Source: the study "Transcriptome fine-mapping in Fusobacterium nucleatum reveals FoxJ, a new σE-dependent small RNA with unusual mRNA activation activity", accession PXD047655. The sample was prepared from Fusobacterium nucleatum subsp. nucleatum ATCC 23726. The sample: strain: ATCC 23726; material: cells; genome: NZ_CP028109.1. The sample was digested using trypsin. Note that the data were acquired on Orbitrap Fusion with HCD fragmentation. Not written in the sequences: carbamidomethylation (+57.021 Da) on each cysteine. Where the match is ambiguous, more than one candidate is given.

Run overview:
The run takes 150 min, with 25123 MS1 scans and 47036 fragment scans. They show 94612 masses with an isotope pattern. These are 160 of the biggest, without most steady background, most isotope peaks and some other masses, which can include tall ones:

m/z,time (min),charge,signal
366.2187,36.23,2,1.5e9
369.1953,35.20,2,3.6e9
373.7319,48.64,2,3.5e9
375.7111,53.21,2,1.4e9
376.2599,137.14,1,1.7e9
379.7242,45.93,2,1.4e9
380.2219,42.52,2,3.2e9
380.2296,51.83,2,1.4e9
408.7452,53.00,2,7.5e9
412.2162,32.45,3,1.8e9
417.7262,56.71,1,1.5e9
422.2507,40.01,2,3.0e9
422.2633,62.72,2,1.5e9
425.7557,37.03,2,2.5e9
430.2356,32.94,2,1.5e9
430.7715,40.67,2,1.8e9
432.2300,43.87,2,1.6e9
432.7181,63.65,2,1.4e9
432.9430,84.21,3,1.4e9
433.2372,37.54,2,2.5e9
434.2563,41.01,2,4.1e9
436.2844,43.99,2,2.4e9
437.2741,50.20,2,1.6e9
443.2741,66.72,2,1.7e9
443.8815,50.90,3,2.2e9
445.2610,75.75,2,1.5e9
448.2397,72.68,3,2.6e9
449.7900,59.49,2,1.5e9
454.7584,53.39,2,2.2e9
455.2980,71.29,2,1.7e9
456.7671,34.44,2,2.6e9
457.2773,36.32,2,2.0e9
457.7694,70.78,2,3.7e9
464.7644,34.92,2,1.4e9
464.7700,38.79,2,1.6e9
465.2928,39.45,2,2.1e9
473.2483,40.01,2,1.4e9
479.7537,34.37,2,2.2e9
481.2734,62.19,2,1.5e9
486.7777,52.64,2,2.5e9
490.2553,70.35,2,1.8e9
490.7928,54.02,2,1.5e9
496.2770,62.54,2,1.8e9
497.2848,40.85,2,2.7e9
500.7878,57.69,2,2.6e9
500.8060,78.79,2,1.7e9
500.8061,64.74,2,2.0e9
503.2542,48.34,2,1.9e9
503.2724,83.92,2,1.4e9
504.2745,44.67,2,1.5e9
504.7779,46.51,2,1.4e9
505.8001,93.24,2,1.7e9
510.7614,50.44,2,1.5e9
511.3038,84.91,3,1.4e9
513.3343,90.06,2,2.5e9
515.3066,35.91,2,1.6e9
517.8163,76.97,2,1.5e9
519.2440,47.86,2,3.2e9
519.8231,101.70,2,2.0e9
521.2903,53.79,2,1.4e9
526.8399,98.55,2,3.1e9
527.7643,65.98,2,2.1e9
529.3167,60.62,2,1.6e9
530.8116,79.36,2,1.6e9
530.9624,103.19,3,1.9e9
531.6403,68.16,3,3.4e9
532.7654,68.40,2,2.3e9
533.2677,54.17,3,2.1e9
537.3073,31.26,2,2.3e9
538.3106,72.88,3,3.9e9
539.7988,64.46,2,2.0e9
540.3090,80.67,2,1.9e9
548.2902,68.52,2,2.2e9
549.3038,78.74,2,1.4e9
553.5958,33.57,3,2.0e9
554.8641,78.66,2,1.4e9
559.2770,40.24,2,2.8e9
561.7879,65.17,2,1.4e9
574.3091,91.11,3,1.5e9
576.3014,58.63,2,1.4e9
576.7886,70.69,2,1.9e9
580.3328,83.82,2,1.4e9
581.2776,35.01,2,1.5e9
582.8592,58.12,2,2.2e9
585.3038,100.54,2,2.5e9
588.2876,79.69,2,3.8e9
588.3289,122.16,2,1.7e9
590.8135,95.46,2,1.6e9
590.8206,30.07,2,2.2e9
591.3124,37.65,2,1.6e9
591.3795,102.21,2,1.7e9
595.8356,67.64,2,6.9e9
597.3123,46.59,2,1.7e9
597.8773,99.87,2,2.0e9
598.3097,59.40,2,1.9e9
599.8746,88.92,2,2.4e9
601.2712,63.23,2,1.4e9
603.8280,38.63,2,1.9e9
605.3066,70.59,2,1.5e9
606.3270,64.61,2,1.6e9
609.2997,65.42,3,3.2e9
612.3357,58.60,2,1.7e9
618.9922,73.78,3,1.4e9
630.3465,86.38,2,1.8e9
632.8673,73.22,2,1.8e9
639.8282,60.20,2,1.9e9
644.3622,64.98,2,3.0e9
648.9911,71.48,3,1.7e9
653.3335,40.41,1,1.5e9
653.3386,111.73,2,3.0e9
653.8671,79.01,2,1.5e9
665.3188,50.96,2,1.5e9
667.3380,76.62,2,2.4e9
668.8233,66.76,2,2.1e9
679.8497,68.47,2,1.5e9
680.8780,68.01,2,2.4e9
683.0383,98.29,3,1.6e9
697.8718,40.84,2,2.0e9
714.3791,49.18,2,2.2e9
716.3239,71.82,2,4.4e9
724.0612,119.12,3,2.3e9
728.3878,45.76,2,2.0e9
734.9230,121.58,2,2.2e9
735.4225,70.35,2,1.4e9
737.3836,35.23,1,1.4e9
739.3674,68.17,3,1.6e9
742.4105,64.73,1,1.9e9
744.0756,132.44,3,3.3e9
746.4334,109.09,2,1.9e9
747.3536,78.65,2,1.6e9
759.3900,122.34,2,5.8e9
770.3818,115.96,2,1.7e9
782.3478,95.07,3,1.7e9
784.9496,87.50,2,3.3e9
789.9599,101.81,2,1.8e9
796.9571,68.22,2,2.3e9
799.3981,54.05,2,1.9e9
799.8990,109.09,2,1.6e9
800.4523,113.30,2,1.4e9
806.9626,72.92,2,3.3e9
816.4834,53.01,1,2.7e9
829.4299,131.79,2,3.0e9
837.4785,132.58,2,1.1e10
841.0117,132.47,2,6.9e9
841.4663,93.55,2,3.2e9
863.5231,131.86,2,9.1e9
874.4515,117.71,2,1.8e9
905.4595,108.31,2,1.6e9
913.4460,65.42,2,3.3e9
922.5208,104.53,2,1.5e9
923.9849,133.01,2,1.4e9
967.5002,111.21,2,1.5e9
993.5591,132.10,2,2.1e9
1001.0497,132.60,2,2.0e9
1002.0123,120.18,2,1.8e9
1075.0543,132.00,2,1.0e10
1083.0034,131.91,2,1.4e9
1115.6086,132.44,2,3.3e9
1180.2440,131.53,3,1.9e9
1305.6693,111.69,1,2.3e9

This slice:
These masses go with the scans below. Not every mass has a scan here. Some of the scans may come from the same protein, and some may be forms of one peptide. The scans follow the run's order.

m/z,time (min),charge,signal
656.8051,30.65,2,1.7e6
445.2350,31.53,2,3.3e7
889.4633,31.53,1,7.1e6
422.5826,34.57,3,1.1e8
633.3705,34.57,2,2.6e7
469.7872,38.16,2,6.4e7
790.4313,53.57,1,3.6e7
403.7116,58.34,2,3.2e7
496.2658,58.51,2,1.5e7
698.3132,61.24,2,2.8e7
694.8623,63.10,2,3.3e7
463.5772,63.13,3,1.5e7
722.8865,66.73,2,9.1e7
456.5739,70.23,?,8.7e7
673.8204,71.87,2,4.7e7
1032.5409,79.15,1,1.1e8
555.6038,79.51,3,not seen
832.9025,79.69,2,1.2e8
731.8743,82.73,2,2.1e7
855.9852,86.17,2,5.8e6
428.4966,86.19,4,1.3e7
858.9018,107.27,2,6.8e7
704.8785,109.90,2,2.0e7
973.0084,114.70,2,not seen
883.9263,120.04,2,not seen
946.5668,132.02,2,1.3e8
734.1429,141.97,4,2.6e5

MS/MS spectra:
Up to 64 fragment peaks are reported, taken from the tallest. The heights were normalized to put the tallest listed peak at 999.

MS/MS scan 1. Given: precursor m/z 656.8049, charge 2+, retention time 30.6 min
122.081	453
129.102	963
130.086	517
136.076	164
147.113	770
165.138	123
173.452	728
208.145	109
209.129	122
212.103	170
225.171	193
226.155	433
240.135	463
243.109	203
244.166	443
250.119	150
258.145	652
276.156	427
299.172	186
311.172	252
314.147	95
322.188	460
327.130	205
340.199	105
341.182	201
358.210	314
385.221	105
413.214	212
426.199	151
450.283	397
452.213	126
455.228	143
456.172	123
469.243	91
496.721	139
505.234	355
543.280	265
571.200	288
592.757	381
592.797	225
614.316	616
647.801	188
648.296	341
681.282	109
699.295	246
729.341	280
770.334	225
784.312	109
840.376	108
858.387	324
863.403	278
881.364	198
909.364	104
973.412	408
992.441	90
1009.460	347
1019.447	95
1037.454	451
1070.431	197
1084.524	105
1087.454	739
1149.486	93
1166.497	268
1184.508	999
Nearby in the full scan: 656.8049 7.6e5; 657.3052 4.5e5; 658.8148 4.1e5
Ions assigned:
147.11 y1
276.16 y2
543.28 y5
614.32 y6
729.34 y7
858.39 y8
973.41 y9
1087.45 y10
1184.51 y11
592.76 y11++
226.16 b2
340.20 b3
455.23 b4
699.30 b6
770.33 b7
1037.45 b10
1166.50 b11
129.10 y1-H2O
130.09 y1-NH3
258.15 y2-H2O
840.38 y8-H2O
1070.43 y10-NH3
208.15 b2-H2O
209.13 b2-NH3
322.19 b3-H2O
681.28 b6-H2O
1019.45 b10-H2O
1009.46 a10
647.80 p-H2O++
648.30 p-NH3++
212.10 int. PN
327.13 int. PND
456.17 int. PNDE
571.20 int. PNDED
Sequences that fit:
  KPNDEDAN(-17.03)GIEK 0.70
  another sequence or form 0.30
Protein: YARHG domain-containing protein (HMPREF0397_1238, D5RDF3), if the peptide is right

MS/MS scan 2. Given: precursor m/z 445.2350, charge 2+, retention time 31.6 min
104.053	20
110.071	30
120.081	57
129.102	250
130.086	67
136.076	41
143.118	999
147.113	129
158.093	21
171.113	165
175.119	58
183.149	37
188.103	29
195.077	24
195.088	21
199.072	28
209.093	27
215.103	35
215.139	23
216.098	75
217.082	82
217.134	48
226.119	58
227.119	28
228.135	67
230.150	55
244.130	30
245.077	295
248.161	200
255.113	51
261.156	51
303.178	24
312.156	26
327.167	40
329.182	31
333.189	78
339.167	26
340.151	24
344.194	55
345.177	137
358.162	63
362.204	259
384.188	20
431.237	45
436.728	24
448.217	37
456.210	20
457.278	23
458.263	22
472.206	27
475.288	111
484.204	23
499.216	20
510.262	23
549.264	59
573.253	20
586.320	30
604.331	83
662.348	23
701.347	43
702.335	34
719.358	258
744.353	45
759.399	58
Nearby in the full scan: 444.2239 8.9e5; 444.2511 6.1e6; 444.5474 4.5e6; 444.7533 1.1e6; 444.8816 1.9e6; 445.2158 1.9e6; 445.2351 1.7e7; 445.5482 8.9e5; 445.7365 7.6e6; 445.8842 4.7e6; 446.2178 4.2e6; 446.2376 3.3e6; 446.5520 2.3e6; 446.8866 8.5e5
Ions assigned:
147.11 y1
248.16 y2
362.20 y3
475.29 y4
604.33 y5
719.36 y6
171.11 b2
129.10 y1-H2O
130.09 y1-NH3
230.15 y2-H2O
344.19 y3-H2O
345.18 y3-NH3
457.28 y4-H2O
458.26 y4-NH3
586.32 y5-H2O
701.35 y6-H2O
702.34 y6-NH3
510.26 b5-H2O
143.12 a2
188.10 int. NT-CO
215.10 int. VD
216.10 int. NT
217.08 int. DE-CO
228.14 int. IN
245.08 int. DE
329.18 int. INT
340.15 int. DEI-H2O
358.16 int. DEI
472.21 int. DEIN
Sequences that fit:
  AVDEINTK 0.99
Protein: YARHG domain-containing protein (HMPREF0397_1238, D5RDF3)

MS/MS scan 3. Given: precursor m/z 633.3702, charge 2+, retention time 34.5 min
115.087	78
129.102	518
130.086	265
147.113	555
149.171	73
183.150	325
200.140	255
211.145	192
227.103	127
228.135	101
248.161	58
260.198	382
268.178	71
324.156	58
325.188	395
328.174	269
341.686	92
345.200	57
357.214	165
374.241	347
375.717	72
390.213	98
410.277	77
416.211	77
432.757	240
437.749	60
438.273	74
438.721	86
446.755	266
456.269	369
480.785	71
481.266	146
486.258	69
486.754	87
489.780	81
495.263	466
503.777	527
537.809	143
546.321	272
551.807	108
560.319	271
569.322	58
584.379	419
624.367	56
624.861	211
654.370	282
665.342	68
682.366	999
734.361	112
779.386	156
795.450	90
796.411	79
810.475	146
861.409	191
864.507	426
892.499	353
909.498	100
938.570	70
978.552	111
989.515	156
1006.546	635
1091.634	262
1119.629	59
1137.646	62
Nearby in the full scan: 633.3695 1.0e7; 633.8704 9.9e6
Ions assigned:
147.11 y1
260.20 y2
374.24 y3
584.38 y5
357.21 y6++
810.48 y7
938.57 y8
328.17 b3
456.27 b4
682.37 b6
341.69 b6++
390.21 b7++
892.50 b8
446.76 b8++
1006.55 b9
503.78 b9++
1119.63 b10
560.32 b10++
129.10 y1-H2O
130.09 y1-NH3
665.34 b6-NH3
437.75 b8-H2O++
989.52 b9-NH3
495.26 b9-NH3++
551.81 b10-NH3++
654.37 a6
864.51 a8
978.55 a9
1091.63 a10
624.37 p-H2O++
624.86 p-NH3++
183.15 int. PL-CO
200.14 int. LN-CO
211.15 int. PL
227.10 int. PE
228.14 int. LN
324.16 int. PEP
325.19 int. PLN
438.27 int. PLNI
Sequences that fit:
  GNRKPEPLNIK 0.99
Protein: YARHG domain-containing protein (HMPREF0397_1238, D5RDF3)

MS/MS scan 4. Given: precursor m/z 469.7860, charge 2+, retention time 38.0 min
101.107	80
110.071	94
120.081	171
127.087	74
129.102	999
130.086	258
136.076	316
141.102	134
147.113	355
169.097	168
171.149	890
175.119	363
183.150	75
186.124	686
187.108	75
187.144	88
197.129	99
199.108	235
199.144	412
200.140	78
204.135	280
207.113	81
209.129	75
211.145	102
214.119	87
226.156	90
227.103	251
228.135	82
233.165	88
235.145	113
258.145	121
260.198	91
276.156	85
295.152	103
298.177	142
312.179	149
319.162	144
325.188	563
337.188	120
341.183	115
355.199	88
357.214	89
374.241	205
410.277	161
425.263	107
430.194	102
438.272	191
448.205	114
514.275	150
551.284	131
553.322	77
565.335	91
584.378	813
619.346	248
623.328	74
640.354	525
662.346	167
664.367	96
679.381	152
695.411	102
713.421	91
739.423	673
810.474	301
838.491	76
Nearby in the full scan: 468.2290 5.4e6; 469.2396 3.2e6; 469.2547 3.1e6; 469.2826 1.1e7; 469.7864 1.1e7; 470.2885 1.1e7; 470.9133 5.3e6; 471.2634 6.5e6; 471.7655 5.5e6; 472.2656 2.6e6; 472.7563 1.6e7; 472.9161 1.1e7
Compared with scan 3, this peptide measures about 327.17 Da lighter. Shared peaks include that scan's y1, y2, y3, y5, y6++ and y7. Shifted by that mass: scan 3's b6 to 355.20 (b3 here), b8 to 565.34 (b5 here), b9 to 679.38 (b6 here).
Ions assigned:
147.11 y1
260.20 y2
374.24 y3
584.38 y5
713.42 y6
357.21 y6++
810.47 y7
226.16 b2
355.20 b3
565.34 b5
679.38 b6
129.10 y1-H2O
130.09 y1-NH3
695.41 y6-H2O
209.13 b2-NH3
337.19 b3-H2O
662.35 b6-NH3
101.11 a1
325.19 int. PLN
438.27 int. PLNI
551.28 int. PEPLN
664.37 int. PEPLNI
Sequences that fit:
  KPEPLNIK 0.99
Protein: YARHG domain-containing protein (HMPREF0397_1238, D5RDF3)
Likely interfering peptide: VVVSQLHR/2 at m/z 469.28, with y1 175.12, b2 199.14, y2 312.18, y3 425.26, y4 553.32, y5 640.35, y6 739.42, y7 838.49

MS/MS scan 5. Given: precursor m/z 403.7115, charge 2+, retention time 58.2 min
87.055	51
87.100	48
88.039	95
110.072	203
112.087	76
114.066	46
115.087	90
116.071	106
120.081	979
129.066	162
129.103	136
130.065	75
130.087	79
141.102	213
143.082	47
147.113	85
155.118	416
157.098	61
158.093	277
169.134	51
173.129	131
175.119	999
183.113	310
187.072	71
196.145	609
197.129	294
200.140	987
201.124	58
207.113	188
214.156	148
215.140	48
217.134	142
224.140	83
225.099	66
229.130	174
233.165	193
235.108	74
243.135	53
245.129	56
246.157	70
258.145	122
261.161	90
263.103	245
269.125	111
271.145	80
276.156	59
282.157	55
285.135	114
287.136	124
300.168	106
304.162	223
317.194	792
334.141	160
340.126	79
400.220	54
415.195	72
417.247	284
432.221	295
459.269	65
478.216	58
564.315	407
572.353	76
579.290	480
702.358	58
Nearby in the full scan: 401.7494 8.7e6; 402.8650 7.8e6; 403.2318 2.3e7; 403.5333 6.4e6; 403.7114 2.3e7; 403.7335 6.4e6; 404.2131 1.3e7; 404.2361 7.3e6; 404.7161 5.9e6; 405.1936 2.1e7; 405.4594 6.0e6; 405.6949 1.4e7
Ions assigned:
175.12 y1
246.16 y2
317.19 y3
432.22 y4
579.29 y5
158.09 y1-NH3
229.13 y2-NH3
300.17 y3-NH3
415.20 y4-NH3
87.06 a1
200.14 a2
115.09 int. AA-CO
143.08 int. AA
187.07 int. DA
233.17 int. IF-CO
235.11 int. FD-CO
261.16 int. IF
263.10 int. FD
334.14 int. FDA
88.04 Imm-D
112.09 Imm-R-NH3
120.08 Imm-F
Sequences that fit:
  NIFDAAR 0.99
Protein: Glucokinase (HMPREF0397_1096, D5RD11)

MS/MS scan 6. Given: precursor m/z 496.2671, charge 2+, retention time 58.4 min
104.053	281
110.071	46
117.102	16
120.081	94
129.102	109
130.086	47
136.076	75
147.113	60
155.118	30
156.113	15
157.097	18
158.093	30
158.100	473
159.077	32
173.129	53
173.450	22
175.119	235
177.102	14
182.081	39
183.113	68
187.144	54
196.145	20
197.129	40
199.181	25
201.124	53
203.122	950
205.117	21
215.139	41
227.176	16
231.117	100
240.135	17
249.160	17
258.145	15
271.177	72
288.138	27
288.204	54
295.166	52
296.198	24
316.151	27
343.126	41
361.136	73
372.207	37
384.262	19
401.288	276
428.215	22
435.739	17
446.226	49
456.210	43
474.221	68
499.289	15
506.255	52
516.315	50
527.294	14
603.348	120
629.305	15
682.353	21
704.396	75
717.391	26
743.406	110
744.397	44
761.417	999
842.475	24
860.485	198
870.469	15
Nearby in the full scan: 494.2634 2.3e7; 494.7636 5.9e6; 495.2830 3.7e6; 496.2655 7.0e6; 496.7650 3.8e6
Ions assigned:
175.12 y1
288.20 y2
401.29 y3
516.32 y4
603.35 y5
704.40 y6
761.42 y7
860.49 y8
231.12 b2
288.14 b3
158.09 y1-NH3
271.18 y2-NH3
384.26 y3-NH3
499.29 y4-NH3
743.41 y7-H2O
744.40 y7-NH3
372.21 y7-H2O++
842.48 y8-H2O
203.12 a2
129.10 int. VG-CO
157.10 int. VG
159.08 int. GT
199.18 int. II-CO
227.18 int. II
240.14 int. VGT-H2O
258.15 int. VGT
316.15 int. SDI
361.14 int. GTSD
104.05 Imm-M
Sequences that fit:
  MVGTSDIIR 0.99
Protein: Ribonucleoside-diphosphate reductase subunit beta (nrdB, D5RET1)

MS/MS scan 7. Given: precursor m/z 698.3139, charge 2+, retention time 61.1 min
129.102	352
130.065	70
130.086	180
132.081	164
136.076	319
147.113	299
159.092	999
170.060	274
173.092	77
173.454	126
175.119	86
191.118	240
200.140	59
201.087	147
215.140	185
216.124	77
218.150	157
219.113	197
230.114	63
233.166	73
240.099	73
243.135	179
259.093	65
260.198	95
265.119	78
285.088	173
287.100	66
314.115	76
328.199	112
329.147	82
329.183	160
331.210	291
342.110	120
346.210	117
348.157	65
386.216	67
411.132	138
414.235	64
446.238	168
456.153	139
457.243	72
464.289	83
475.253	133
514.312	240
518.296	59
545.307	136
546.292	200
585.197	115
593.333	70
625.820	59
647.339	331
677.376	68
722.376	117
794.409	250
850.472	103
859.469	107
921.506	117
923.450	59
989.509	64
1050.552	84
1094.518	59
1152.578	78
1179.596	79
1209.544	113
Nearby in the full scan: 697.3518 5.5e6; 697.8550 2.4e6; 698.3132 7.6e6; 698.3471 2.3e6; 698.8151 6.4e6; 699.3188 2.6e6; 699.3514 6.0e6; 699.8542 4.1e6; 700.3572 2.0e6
Ions assigned: nothing assigned
Sequences that fit: unidentified

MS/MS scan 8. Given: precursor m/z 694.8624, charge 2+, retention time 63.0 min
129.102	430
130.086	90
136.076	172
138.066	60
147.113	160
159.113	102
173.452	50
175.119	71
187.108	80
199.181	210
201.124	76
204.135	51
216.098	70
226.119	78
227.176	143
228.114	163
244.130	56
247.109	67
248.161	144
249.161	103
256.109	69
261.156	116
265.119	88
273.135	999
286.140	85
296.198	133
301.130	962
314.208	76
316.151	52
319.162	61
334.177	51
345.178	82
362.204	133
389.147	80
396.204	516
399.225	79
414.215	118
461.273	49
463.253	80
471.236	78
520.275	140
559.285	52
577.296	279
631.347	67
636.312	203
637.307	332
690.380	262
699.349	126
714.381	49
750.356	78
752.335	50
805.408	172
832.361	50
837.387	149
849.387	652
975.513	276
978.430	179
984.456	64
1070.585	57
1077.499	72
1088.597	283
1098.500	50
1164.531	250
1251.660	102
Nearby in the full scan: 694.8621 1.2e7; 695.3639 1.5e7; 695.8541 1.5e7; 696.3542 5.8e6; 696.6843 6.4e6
Ions assigned:
147.11 y1
248.16 y2
362.20 y3
463.25 y4
520.28 y5
577.30 y6
690.38 y7
805.41 y8
975.51 y10
1088.60 y11
1251.66 y12
301.13 b2
414.22 b3
471.24 b4
699.35 b6
129.10 y1-H2O
130.09 y1-NH3
345.18 y3-NH3
559.29 y6-H2O
1070.59 y11-H2O
396.20 b3-H2O
273.14 a2
216.10 int. TN
286.14 int. GID
334.18 int. YIG
399.23 int. IGID
136.08 Imm-Y
Sequences that fit:
  HYIGIDLGGTNTK 0.99
Protein: Glucokinase (HMPREF0397_1096, D5RD11)
Likely interfering peptide: EYNFSNPSNYR/2 at m/z 695.80, with y1 175.12, y5 636.31, y6 750.36, y7 837.39, y8 984.46, y9 1098.50

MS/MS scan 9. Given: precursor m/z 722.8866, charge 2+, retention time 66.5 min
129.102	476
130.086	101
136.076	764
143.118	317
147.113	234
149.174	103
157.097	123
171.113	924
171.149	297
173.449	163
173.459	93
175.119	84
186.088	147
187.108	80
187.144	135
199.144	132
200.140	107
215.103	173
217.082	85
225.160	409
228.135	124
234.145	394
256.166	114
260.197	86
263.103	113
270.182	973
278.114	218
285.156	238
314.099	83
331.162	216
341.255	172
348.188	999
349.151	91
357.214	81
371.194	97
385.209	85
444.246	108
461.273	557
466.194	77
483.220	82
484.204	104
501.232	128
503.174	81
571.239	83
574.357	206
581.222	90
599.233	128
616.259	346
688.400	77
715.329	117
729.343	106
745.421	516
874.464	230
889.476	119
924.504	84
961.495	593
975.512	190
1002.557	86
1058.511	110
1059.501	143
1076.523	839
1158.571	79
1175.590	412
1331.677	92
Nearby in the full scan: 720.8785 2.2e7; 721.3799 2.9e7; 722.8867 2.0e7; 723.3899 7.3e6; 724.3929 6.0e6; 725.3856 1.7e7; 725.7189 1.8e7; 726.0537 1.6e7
Ions assigned:
147.11 y1
234.15 y2
348.19 y3
461.27 y4
574.36 y5
688.40 y6
745.42 y7
874.46 y8
961.50 y9
1076.52 y10
1175.59 y11
1331.68 y13
171.11 b2
270.18 b3
129.10 y1-H2O
130.09 y1-NH3
331.16 y3-NH3
444.25 y4-NH3
1058.51 y10-H2O
1059.50 y10-NH3
1158.57 y11-NH3
143.12 a2
157.10 int. GV
171.15 int. VV-CO
187.11 int. VD-CO
199.14 int. VV
200.14 int. NL-CO
215.10 int. VD
217.08 int. SE
228.14 int. NL
256.17 int. GVV
285.16 int. GNL
371.19 int. GVVD
Sequences that fit:
  IGVVDSEGNLINSK 0.99
Protein: Glucokinase (HMPREF0397_1096, D5RD11)

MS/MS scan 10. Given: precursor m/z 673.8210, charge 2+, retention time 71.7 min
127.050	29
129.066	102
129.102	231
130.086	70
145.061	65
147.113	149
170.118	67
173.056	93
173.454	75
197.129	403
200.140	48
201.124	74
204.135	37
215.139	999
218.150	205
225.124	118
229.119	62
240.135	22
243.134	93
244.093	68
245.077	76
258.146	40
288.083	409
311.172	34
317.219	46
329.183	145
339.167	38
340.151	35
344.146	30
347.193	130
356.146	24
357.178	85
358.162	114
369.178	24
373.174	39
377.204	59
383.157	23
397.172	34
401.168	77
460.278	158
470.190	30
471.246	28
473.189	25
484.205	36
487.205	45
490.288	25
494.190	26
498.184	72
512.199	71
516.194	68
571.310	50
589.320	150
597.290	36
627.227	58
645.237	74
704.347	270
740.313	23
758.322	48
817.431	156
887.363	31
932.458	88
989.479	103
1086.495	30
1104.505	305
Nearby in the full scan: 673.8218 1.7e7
Ions assigned:
147.11 y1
218.15 y2
347.19 y3
460.28 y4
589.32 y5
704.35 y6
817.43 y7
932.46 y8
989.48 y9
1104.51 y10
243.13 b2
358.16 b3
758.32 b7
887.36 b8
129.10 y1-H2O
130.09 y1-NH3
200.14 y2-H2O
201.12 y2-NH3
329.18 y3-H2O
571.31 y5-H2O
1086.50 y10-H2O
225.12 b2-H2O
340.15 b3-H2O
397.17 b4-H2O
512.20 b5-H2O
740.31 b7-H2O
215.14 a2
145.06 int. N(+0.98)G-CO
173.06 int. N(+0.98)G
229.12 int. IN(+0.98)
245.08 int. DE
288.08 int. N(+0.98)GD
344.15 int. DLD
401.17 int. IN(+0.98)GD
471.25 int. LDEL
473.19 int. DLDE
487.21 int. DELE
Sequences that fit:
  EIN(+0.98)GDLDELEAK 0.99
Protein: Glucokinase (HMPREF0397_1096, D5RD11)

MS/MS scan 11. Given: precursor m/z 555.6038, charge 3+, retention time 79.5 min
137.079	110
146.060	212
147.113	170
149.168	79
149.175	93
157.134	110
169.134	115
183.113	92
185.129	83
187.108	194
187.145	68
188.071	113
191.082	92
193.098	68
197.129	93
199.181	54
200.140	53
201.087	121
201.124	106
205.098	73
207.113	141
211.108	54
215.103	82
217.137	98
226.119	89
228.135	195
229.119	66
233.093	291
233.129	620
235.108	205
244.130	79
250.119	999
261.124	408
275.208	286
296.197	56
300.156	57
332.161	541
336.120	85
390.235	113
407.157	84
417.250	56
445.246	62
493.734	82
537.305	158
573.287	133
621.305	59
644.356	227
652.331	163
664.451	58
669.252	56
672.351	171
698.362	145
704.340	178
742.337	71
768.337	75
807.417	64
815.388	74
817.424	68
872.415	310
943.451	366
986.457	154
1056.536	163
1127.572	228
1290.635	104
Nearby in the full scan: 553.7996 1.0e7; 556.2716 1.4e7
Ions assigned:
147.11 y1
275.21 y2
390.24 y3
537.31 y4
652.33 y5
815.39 y6
872.42 y7
943.45 y8
1056.54 y9
1127.57 y10
1290.64 y11
187.11 y3-NH3++
704.34 b6-H2O
250.12 a2
332.16 int. PYA
336.12 int. GYD
407.16 int. AGYD
445.25 int. PYAL
Sequences that fit:
  NYPYALAGYDFDKK 0.99
Protein: YARHG domain-containing protein (HMPREF0397_1238, D5RDF3)

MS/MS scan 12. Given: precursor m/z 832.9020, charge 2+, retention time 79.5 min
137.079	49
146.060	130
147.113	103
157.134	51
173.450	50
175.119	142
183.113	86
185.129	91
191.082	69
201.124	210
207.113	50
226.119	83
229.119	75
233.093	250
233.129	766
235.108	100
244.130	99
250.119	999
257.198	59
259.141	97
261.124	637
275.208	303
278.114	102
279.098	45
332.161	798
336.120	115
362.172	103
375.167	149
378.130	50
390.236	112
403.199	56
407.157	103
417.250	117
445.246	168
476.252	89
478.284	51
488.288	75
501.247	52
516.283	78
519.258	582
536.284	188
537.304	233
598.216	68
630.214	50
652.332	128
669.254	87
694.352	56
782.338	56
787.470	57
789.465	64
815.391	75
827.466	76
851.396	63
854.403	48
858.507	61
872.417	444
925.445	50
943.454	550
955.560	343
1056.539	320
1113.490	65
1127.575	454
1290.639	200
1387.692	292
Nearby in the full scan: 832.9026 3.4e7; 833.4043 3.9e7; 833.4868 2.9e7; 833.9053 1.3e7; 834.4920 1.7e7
Same neutral mass as scan 11, at another charge and at about the same time. Recurring here: scan 11's y4, y5, y6, y7, y8, y9, y10 and y11.
Ions assigned:
147.11 y1
275.21 y2
390.24 y3
537.30 y4
652.33 y5
815.39 y6
872.42 y7
943.45 y8
1056.54 y9
1127.58 y10
1290.64 y11
1387.69 y12
694.35 y12++
278.11 b2
375.17 b3
257.20 y2-H2O
854.40 y7-H2O
925.45 y8-H2O
250.12 a2
157.13 int. AL-CO
185.13 int. AL
207.11 int. YA-CO
233.13 int. YP-CO
235.11 int. YA
244.13 int. DK
261.12 int. YP
279.10 int. YD
332.16 int. PYA
336.12 int. GYD
378.13 int. DFD
407.16 int. AGYD
445.25 int. PYAL
516.28 int. PYALA
Sequences that fit:
  NYPYALAGYDFDKK 0.99
Protein: YARHG domain-containing protein (HMPREF0397_1238, D5RDF3)

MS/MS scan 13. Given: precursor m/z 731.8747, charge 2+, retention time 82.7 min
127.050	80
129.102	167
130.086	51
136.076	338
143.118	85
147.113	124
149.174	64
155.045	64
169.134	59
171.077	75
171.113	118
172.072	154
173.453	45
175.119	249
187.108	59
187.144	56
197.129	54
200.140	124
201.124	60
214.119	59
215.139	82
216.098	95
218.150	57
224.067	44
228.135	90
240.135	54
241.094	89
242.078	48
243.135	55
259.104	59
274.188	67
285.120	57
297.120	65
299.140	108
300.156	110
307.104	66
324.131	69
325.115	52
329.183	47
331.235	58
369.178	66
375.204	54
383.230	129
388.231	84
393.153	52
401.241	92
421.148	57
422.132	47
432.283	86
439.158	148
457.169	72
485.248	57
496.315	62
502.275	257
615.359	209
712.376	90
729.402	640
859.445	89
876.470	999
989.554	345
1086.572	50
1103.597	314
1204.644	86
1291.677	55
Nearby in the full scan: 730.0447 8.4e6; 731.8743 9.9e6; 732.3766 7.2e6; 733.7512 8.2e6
Ions assigned:
175.12 y1
274.19 y2
388.23 y3
502.28 y4
615.36 y5
729.40 y6
876.47 y7
989.55 y8
1103.60 y9
1204.64 y10
1291.68 y11
172.07 b2
259.10 b3
485.25 y4-NH3
712.38 y6-NH3
859.45 y7-NH3
1086.57 y9-NH3
155.05 b2-NH3
241.09 b3-H2O
242.08 b3-NH3
457.17 b5-NH3
200.14 int. NL-CO
214.12 int. NV
216.10 int. TN
228.14 int. NL
329.18 int. TNL
375.20 int. NLF
Sequences that fit:
  GNSTNLFNLNNVR 0.99
Protein: Ribonucleoside-diphosphate reductase subunit beta (nrdB, D5RET1)

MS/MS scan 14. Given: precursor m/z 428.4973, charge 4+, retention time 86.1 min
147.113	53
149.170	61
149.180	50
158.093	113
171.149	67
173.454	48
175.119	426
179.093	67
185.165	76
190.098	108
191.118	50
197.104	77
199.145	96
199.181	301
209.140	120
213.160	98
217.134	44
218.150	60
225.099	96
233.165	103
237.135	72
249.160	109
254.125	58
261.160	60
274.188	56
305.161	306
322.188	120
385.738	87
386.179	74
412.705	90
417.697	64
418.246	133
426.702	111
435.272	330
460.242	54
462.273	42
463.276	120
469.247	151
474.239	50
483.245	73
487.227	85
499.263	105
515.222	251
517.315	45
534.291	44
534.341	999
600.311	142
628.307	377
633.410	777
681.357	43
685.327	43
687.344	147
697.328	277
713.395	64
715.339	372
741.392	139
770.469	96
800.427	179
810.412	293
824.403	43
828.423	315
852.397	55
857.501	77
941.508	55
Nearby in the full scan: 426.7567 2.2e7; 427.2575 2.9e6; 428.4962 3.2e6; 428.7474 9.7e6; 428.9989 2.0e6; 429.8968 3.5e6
Ions assigned:
175.12 y1
322.19 y2
435.27 y3
534.34 y4
633.41 y5
770.47 y6
385.74 y6++
857.50 y7
741.39 b6
941.51 b8
158.09 y1-NH3
305.16 y2-NH3
418.25 y3-NH3
517.32 y4-NH3
199.18 a2
713.40 a6
171.15 int. VV-CO
185.17 int. VL-CO
197.10 int. SH-CO
199.15 int. VV
209.14 int. HV-CO
213.16 int. VL
225.10 int. SH
233.17 int. LF-CO
237.14 int. HV
261.16 int. LF
386.18 int. NRD
499.26 int. INRD
515.22 int. NRDE
Sequences that fit:
  LINRDELSHVVLFR 0.99
Protein: Ribonucleoside-diphosphate reductase subunit beta (nrdB, D5RET1)

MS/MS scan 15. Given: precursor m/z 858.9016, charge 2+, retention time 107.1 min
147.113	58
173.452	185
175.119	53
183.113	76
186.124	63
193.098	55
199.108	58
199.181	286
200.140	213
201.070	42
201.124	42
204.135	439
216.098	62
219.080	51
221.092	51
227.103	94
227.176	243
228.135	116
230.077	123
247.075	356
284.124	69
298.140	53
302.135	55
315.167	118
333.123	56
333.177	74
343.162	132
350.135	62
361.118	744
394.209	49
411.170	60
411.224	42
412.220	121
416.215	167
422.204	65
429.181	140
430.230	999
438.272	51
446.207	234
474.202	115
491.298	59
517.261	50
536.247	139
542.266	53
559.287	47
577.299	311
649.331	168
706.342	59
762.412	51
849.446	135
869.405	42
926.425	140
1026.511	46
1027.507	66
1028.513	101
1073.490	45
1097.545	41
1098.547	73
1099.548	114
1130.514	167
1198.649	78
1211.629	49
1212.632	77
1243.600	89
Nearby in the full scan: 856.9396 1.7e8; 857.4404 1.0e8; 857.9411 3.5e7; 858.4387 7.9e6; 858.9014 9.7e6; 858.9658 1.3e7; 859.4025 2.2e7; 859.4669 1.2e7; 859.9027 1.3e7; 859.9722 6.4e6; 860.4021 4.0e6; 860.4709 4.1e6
Ions assigned:
147.11 y1
204.14 y2
333.18 y3
430.23 y4
577.30 y5
706.34 y6
869.41 y7
926.43 y8
1073.49 y9
1130.51 y10
1243.60 y11
247.08 b2
361.12 b3
474.20 b4
186.12 y2-H2O
315.17 y3-H2O
412.22 y4-H2O
559.29 y5-H2O
219.08 a2
333.12 a3
446.21 a4
193.10 int. GY-CO
199.11 int. PE-CO
199.18 int. IL-CO
200.14 int. NI-CO
221.09 int. GY
227.10 int. PE
227.18 int. IL
228.14 int. NI
230.08 int. DN
284.12 int. PEG
343.16 int. DNI
350.14 int. GYE
Sequences that fit:
  MDNILGFGYEFPEGK 0.99
Protein: YARHG domain-containing protein (HMPREF0397_1238, D5RDF3)

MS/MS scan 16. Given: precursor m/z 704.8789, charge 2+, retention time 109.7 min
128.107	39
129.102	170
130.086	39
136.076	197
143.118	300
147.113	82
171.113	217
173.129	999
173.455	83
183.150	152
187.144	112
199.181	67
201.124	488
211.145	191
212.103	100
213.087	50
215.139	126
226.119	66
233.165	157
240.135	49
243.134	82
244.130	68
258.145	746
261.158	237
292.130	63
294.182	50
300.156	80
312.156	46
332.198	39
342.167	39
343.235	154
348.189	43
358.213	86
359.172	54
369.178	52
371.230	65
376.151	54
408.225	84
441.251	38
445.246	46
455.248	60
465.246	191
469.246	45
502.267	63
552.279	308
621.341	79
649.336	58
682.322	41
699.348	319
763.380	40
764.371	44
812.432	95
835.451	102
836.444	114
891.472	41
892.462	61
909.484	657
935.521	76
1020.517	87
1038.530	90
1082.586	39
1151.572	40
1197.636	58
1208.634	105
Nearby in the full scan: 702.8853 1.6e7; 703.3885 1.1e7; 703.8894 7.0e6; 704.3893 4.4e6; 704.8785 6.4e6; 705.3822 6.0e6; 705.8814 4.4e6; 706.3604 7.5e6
Ions assigned:
147.11 y1
261.16 y2
408.23 y3
465.25 y4
552.28 y5
699.35 y6
812.43 y7
909.48 y8
455.25 y8++
1038.53 y9
1208.63 y11
201.12 b2
258.15 b3
371.23 b4
129.10 y1-H2O
130.09 y1-NH3
244.13 y2-NH3
682.32 y6-NH3
891.47 y8-H2O
892.46 y8-NH3
1020.52 y9-H2O
240.14 b3-H2O
173.13 a2
343.24 a4
143.12 int. LG-CO
171.11 int. LG
183.15 int. PL-CO
211.15 int. PL
215.14 int. LE-CO
243.13 int. LE
292.13 int. FSG
300.16 int. GLE
358.21 int. PLF
445.25 int. PLFS
502.27 int. PLFSG
649.34 int. PLFSGF
Sequences that fit:
  SLGLEPLFSGFNK 0.99
Protein: Ribonucleoside-diphosphate reductase subunit beta (nrdB, D5RET1)

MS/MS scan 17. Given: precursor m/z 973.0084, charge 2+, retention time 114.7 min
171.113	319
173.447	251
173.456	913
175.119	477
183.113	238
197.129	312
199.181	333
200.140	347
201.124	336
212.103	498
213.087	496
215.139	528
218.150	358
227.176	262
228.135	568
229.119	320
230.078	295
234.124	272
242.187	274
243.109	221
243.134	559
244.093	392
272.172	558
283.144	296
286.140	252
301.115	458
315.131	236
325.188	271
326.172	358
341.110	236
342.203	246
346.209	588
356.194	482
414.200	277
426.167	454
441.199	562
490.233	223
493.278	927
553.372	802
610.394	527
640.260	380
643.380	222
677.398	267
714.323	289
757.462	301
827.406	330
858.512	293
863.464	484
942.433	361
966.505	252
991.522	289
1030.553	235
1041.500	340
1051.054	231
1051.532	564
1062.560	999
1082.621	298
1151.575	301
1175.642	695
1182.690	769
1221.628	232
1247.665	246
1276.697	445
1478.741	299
Ions assigned:
218.15 y2
346.21 y4
493.28 y5
677.40 y7
863.46 y9
991.52 y10
1062.56 y11
1175.64 y12
243.13 b2
200.14 y2-H2O
201.12 y2-NH3
640.26 b6-NH3
215.14 a2
301.12 int. NDA
315.13 int. QGE
414.20 int. DANI
Sequences that fit:
  IENDANIIAQGEAIFGAAK 0.99
Protein: Glucokinase (HMPREF0397_1096, D5RD11)

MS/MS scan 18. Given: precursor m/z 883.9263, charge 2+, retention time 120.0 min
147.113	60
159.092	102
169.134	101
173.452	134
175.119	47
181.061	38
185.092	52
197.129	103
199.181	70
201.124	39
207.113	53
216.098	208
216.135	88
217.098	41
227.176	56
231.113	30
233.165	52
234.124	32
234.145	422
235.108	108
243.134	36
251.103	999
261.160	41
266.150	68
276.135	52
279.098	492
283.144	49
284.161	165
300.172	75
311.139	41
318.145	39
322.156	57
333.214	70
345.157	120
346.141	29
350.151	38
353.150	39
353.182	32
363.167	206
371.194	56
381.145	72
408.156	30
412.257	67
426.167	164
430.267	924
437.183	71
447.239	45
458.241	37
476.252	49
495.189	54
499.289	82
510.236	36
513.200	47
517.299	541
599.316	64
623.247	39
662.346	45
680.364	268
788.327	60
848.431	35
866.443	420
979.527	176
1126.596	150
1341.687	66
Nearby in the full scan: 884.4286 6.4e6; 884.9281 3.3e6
Ions assigned:
147.11 y1
234.15 y2
333.21 y3
430.27 y4
517.30 y5
680.36 y6
866.44 y7
979.53 y8
1126.60 y9
1341.69 y11
279.10 b2
426.17 b3
513.20 b4
788.33 b6
216.14 y2-H2O
412.26 y4-H2O
499.29 y5-H2O
662.35 y6-H2O
848.43 y7-H2O
408.16 b3-H2O
495.19 b4-H2O
623.25 b5-H2O
251.10 a2
169.13 int. PV-CO
185.09 int. SP
197.13 int. PV
207.11 int. FS-CO
216.10 int. SQ
217.10 int. FS-H2O
233.17 int. FI-CO
235.11 int. FS
261.16 int. FI
266.15 int. SPV-H2O
276.14 int. QF
283.14 int. YF-CO
284.16 int. SPV
300.17 int. IW
311.14 int. YF
322.16 int. WY-CO
345.16 int. FSQ-H2O
350.15 int. WY
363.17 int. FSQ
371.19 int. SPVS
437.18 int. WYS
447.24 int. FIW
476.25 int. SQFI
510.24 int. FSQF
159.09 Imm-W
Sequences that fit:
  DYFSQFIWYSPVSK 0.99
Protein: YARHG domain-containing protein (HMPREF0397_1238, D5RDF3)

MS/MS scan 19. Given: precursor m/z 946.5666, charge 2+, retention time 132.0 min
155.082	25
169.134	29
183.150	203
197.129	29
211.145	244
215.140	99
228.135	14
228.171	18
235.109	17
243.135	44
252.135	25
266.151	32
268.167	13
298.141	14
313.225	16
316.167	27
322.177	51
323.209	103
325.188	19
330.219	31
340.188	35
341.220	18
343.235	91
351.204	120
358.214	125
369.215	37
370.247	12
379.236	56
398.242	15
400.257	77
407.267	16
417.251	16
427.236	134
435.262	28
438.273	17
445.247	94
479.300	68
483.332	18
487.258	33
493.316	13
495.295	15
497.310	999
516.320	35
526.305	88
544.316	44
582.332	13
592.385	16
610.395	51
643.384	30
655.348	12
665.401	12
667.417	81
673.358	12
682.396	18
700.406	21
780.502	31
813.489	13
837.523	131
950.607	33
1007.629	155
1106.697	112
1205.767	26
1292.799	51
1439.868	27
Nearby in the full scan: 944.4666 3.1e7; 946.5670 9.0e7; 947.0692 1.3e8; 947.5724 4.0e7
Ions assigned:
343.24 y3
400.26 y4
497.31 y5
610.40 y6
667.42 y7
780.50 y8
837.52 y9
950.61 y10
1007.63 y11
1106.70 y12
1205.77 y13
1292.80 y14
1439.87 y15
243.14 b2
340.19 b3
228.17 y2-H2O
322.18 b3-H2O
435.26 b4-H2O
582.33 b5-H2O
215.14 a2
155.08 int. PG
169.13 int. PV-CO
183.15 int. IP-CO
197.13 int. PV
211.15 int. IP
228.14 int. GIG
235.11 int. FS
252.14 int. PGP
268.17 int. GIP
325.19 int. GIPG
341.22 int. GIGI
351.20 int. PGPV
358.21 int. PLF
445.25 int. PLFS
544.32 int. PLFSV
643.38 int. PLFSVV
Sequences that fit:
  EIPLFSVVGIGIGIPGPVK 0.99
Protein: Glucokinase (HMPREF0397_1096, D5RD11)

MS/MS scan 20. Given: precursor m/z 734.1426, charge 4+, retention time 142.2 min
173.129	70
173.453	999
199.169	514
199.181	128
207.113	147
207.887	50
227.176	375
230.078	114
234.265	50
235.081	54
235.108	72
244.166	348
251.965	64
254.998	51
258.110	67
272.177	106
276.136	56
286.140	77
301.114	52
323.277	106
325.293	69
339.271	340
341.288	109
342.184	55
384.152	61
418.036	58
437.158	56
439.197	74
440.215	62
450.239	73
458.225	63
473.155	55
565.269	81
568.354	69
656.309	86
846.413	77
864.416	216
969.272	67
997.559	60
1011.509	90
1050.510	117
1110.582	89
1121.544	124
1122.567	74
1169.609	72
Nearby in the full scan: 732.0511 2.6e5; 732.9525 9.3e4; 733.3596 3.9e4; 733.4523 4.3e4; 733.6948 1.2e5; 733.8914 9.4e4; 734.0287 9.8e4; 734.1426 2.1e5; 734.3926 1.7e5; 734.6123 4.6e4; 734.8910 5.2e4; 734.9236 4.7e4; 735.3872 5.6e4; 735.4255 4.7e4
Ions assigned: nothing assigned
Sequences that fit: unassigned

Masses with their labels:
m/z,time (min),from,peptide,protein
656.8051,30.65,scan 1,KPNDEDAN(-17.03)GIEK (uncertain),"YARHG domain-containing protein (D5RDF3), if the peptide is right"
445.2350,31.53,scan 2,AVDEINTK,YARHG domain-containing protein (D5RDF3)
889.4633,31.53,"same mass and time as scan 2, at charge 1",AVDEINTK,YARHG domain-containing protein (D5RDF3)
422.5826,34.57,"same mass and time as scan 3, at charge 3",GNRKPEPLNIK,YARHG domain-containing protein (D5RDF3)
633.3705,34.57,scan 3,GNRKPEPLNIK,YARHG domain-containing protein (D5RDF3)
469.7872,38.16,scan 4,KPEPLNIK,YARHG domain-containing protein (D5RDF3)
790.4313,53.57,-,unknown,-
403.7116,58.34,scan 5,NIFDAAR,Glucokinase (D5RD11)
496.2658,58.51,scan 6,MVGTSDIIR,nrdB
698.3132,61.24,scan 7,unknown,-
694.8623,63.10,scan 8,HYIGIDLGGTNTK,Glucokinase (D5RD11)
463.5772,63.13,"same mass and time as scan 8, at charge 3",HYIGIDLGGTNTK,Glucokinase (D5RD11)
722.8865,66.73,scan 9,IGVVDSEGNLINSK,Glucokinase (D5RD11)
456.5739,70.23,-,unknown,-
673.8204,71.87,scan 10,EIN(+0.98)GDLDELEAK,Glucokinase (D5RD11)
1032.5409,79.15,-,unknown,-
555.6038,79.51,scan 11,NYPYALAGYDFDKK,YARHG domain-containing protein (D5RDF3)
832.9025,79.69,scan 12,NYPYALAGYDFDKK,YARHG domain-containing protein (D5RDF3)
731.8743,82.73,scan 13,GNSTNLFNLNNVR,nrdB
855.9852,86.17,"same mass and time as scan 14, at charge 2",LINRDELSHVVLFR,nrdB
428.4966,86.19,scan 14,LINRDELSHVVLFR,nrdB
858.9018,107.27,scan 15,MDNILGFGYEFPEGK,YARHG domain-containing protein (D5RDF3)
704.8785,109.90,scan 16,SLGLEPLFSGFNK,nrdB
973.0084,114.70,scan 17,IENDANIIAQGEAIFGAAK,Glucokinase (D5RD11)
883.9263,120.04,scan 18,DYFSQFIWYSPVSK,YARHG domain-containing protein (D5RDF3)
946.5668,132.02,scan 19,EIPLFSVVGIGIGIPGPVK,Glucokinase (D5RD11)
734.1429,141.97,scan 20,unknown,-

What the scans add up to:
- Scans 2, 3, 4, 11, 12, 15 and 18: 6 peptides of YARHG domain-containing protein (HMPREF0397_1238, D5RDF3). These scans cover residues 95-105, 284-298, 341-354, 358-371 and 385-392 of its 395 residues. Scan 1 may belong here too.
- Scans 5, 8, 9, 10, 17 and 19: 6 peptides of Glucokinase (HMPREF0397_1096, D5RD11). These scans cover residues 3-29, 58-76, 109-127 and 210-228 of its 315 residues.
- Scans 6, 13, 14 and 16: 4 peptides of Ribonucleoside-diphosphate reductase subunit beta (nrdB, D5RET1). These scans cover residues 27-39, 208-230 and 294-306 of its 348 residues.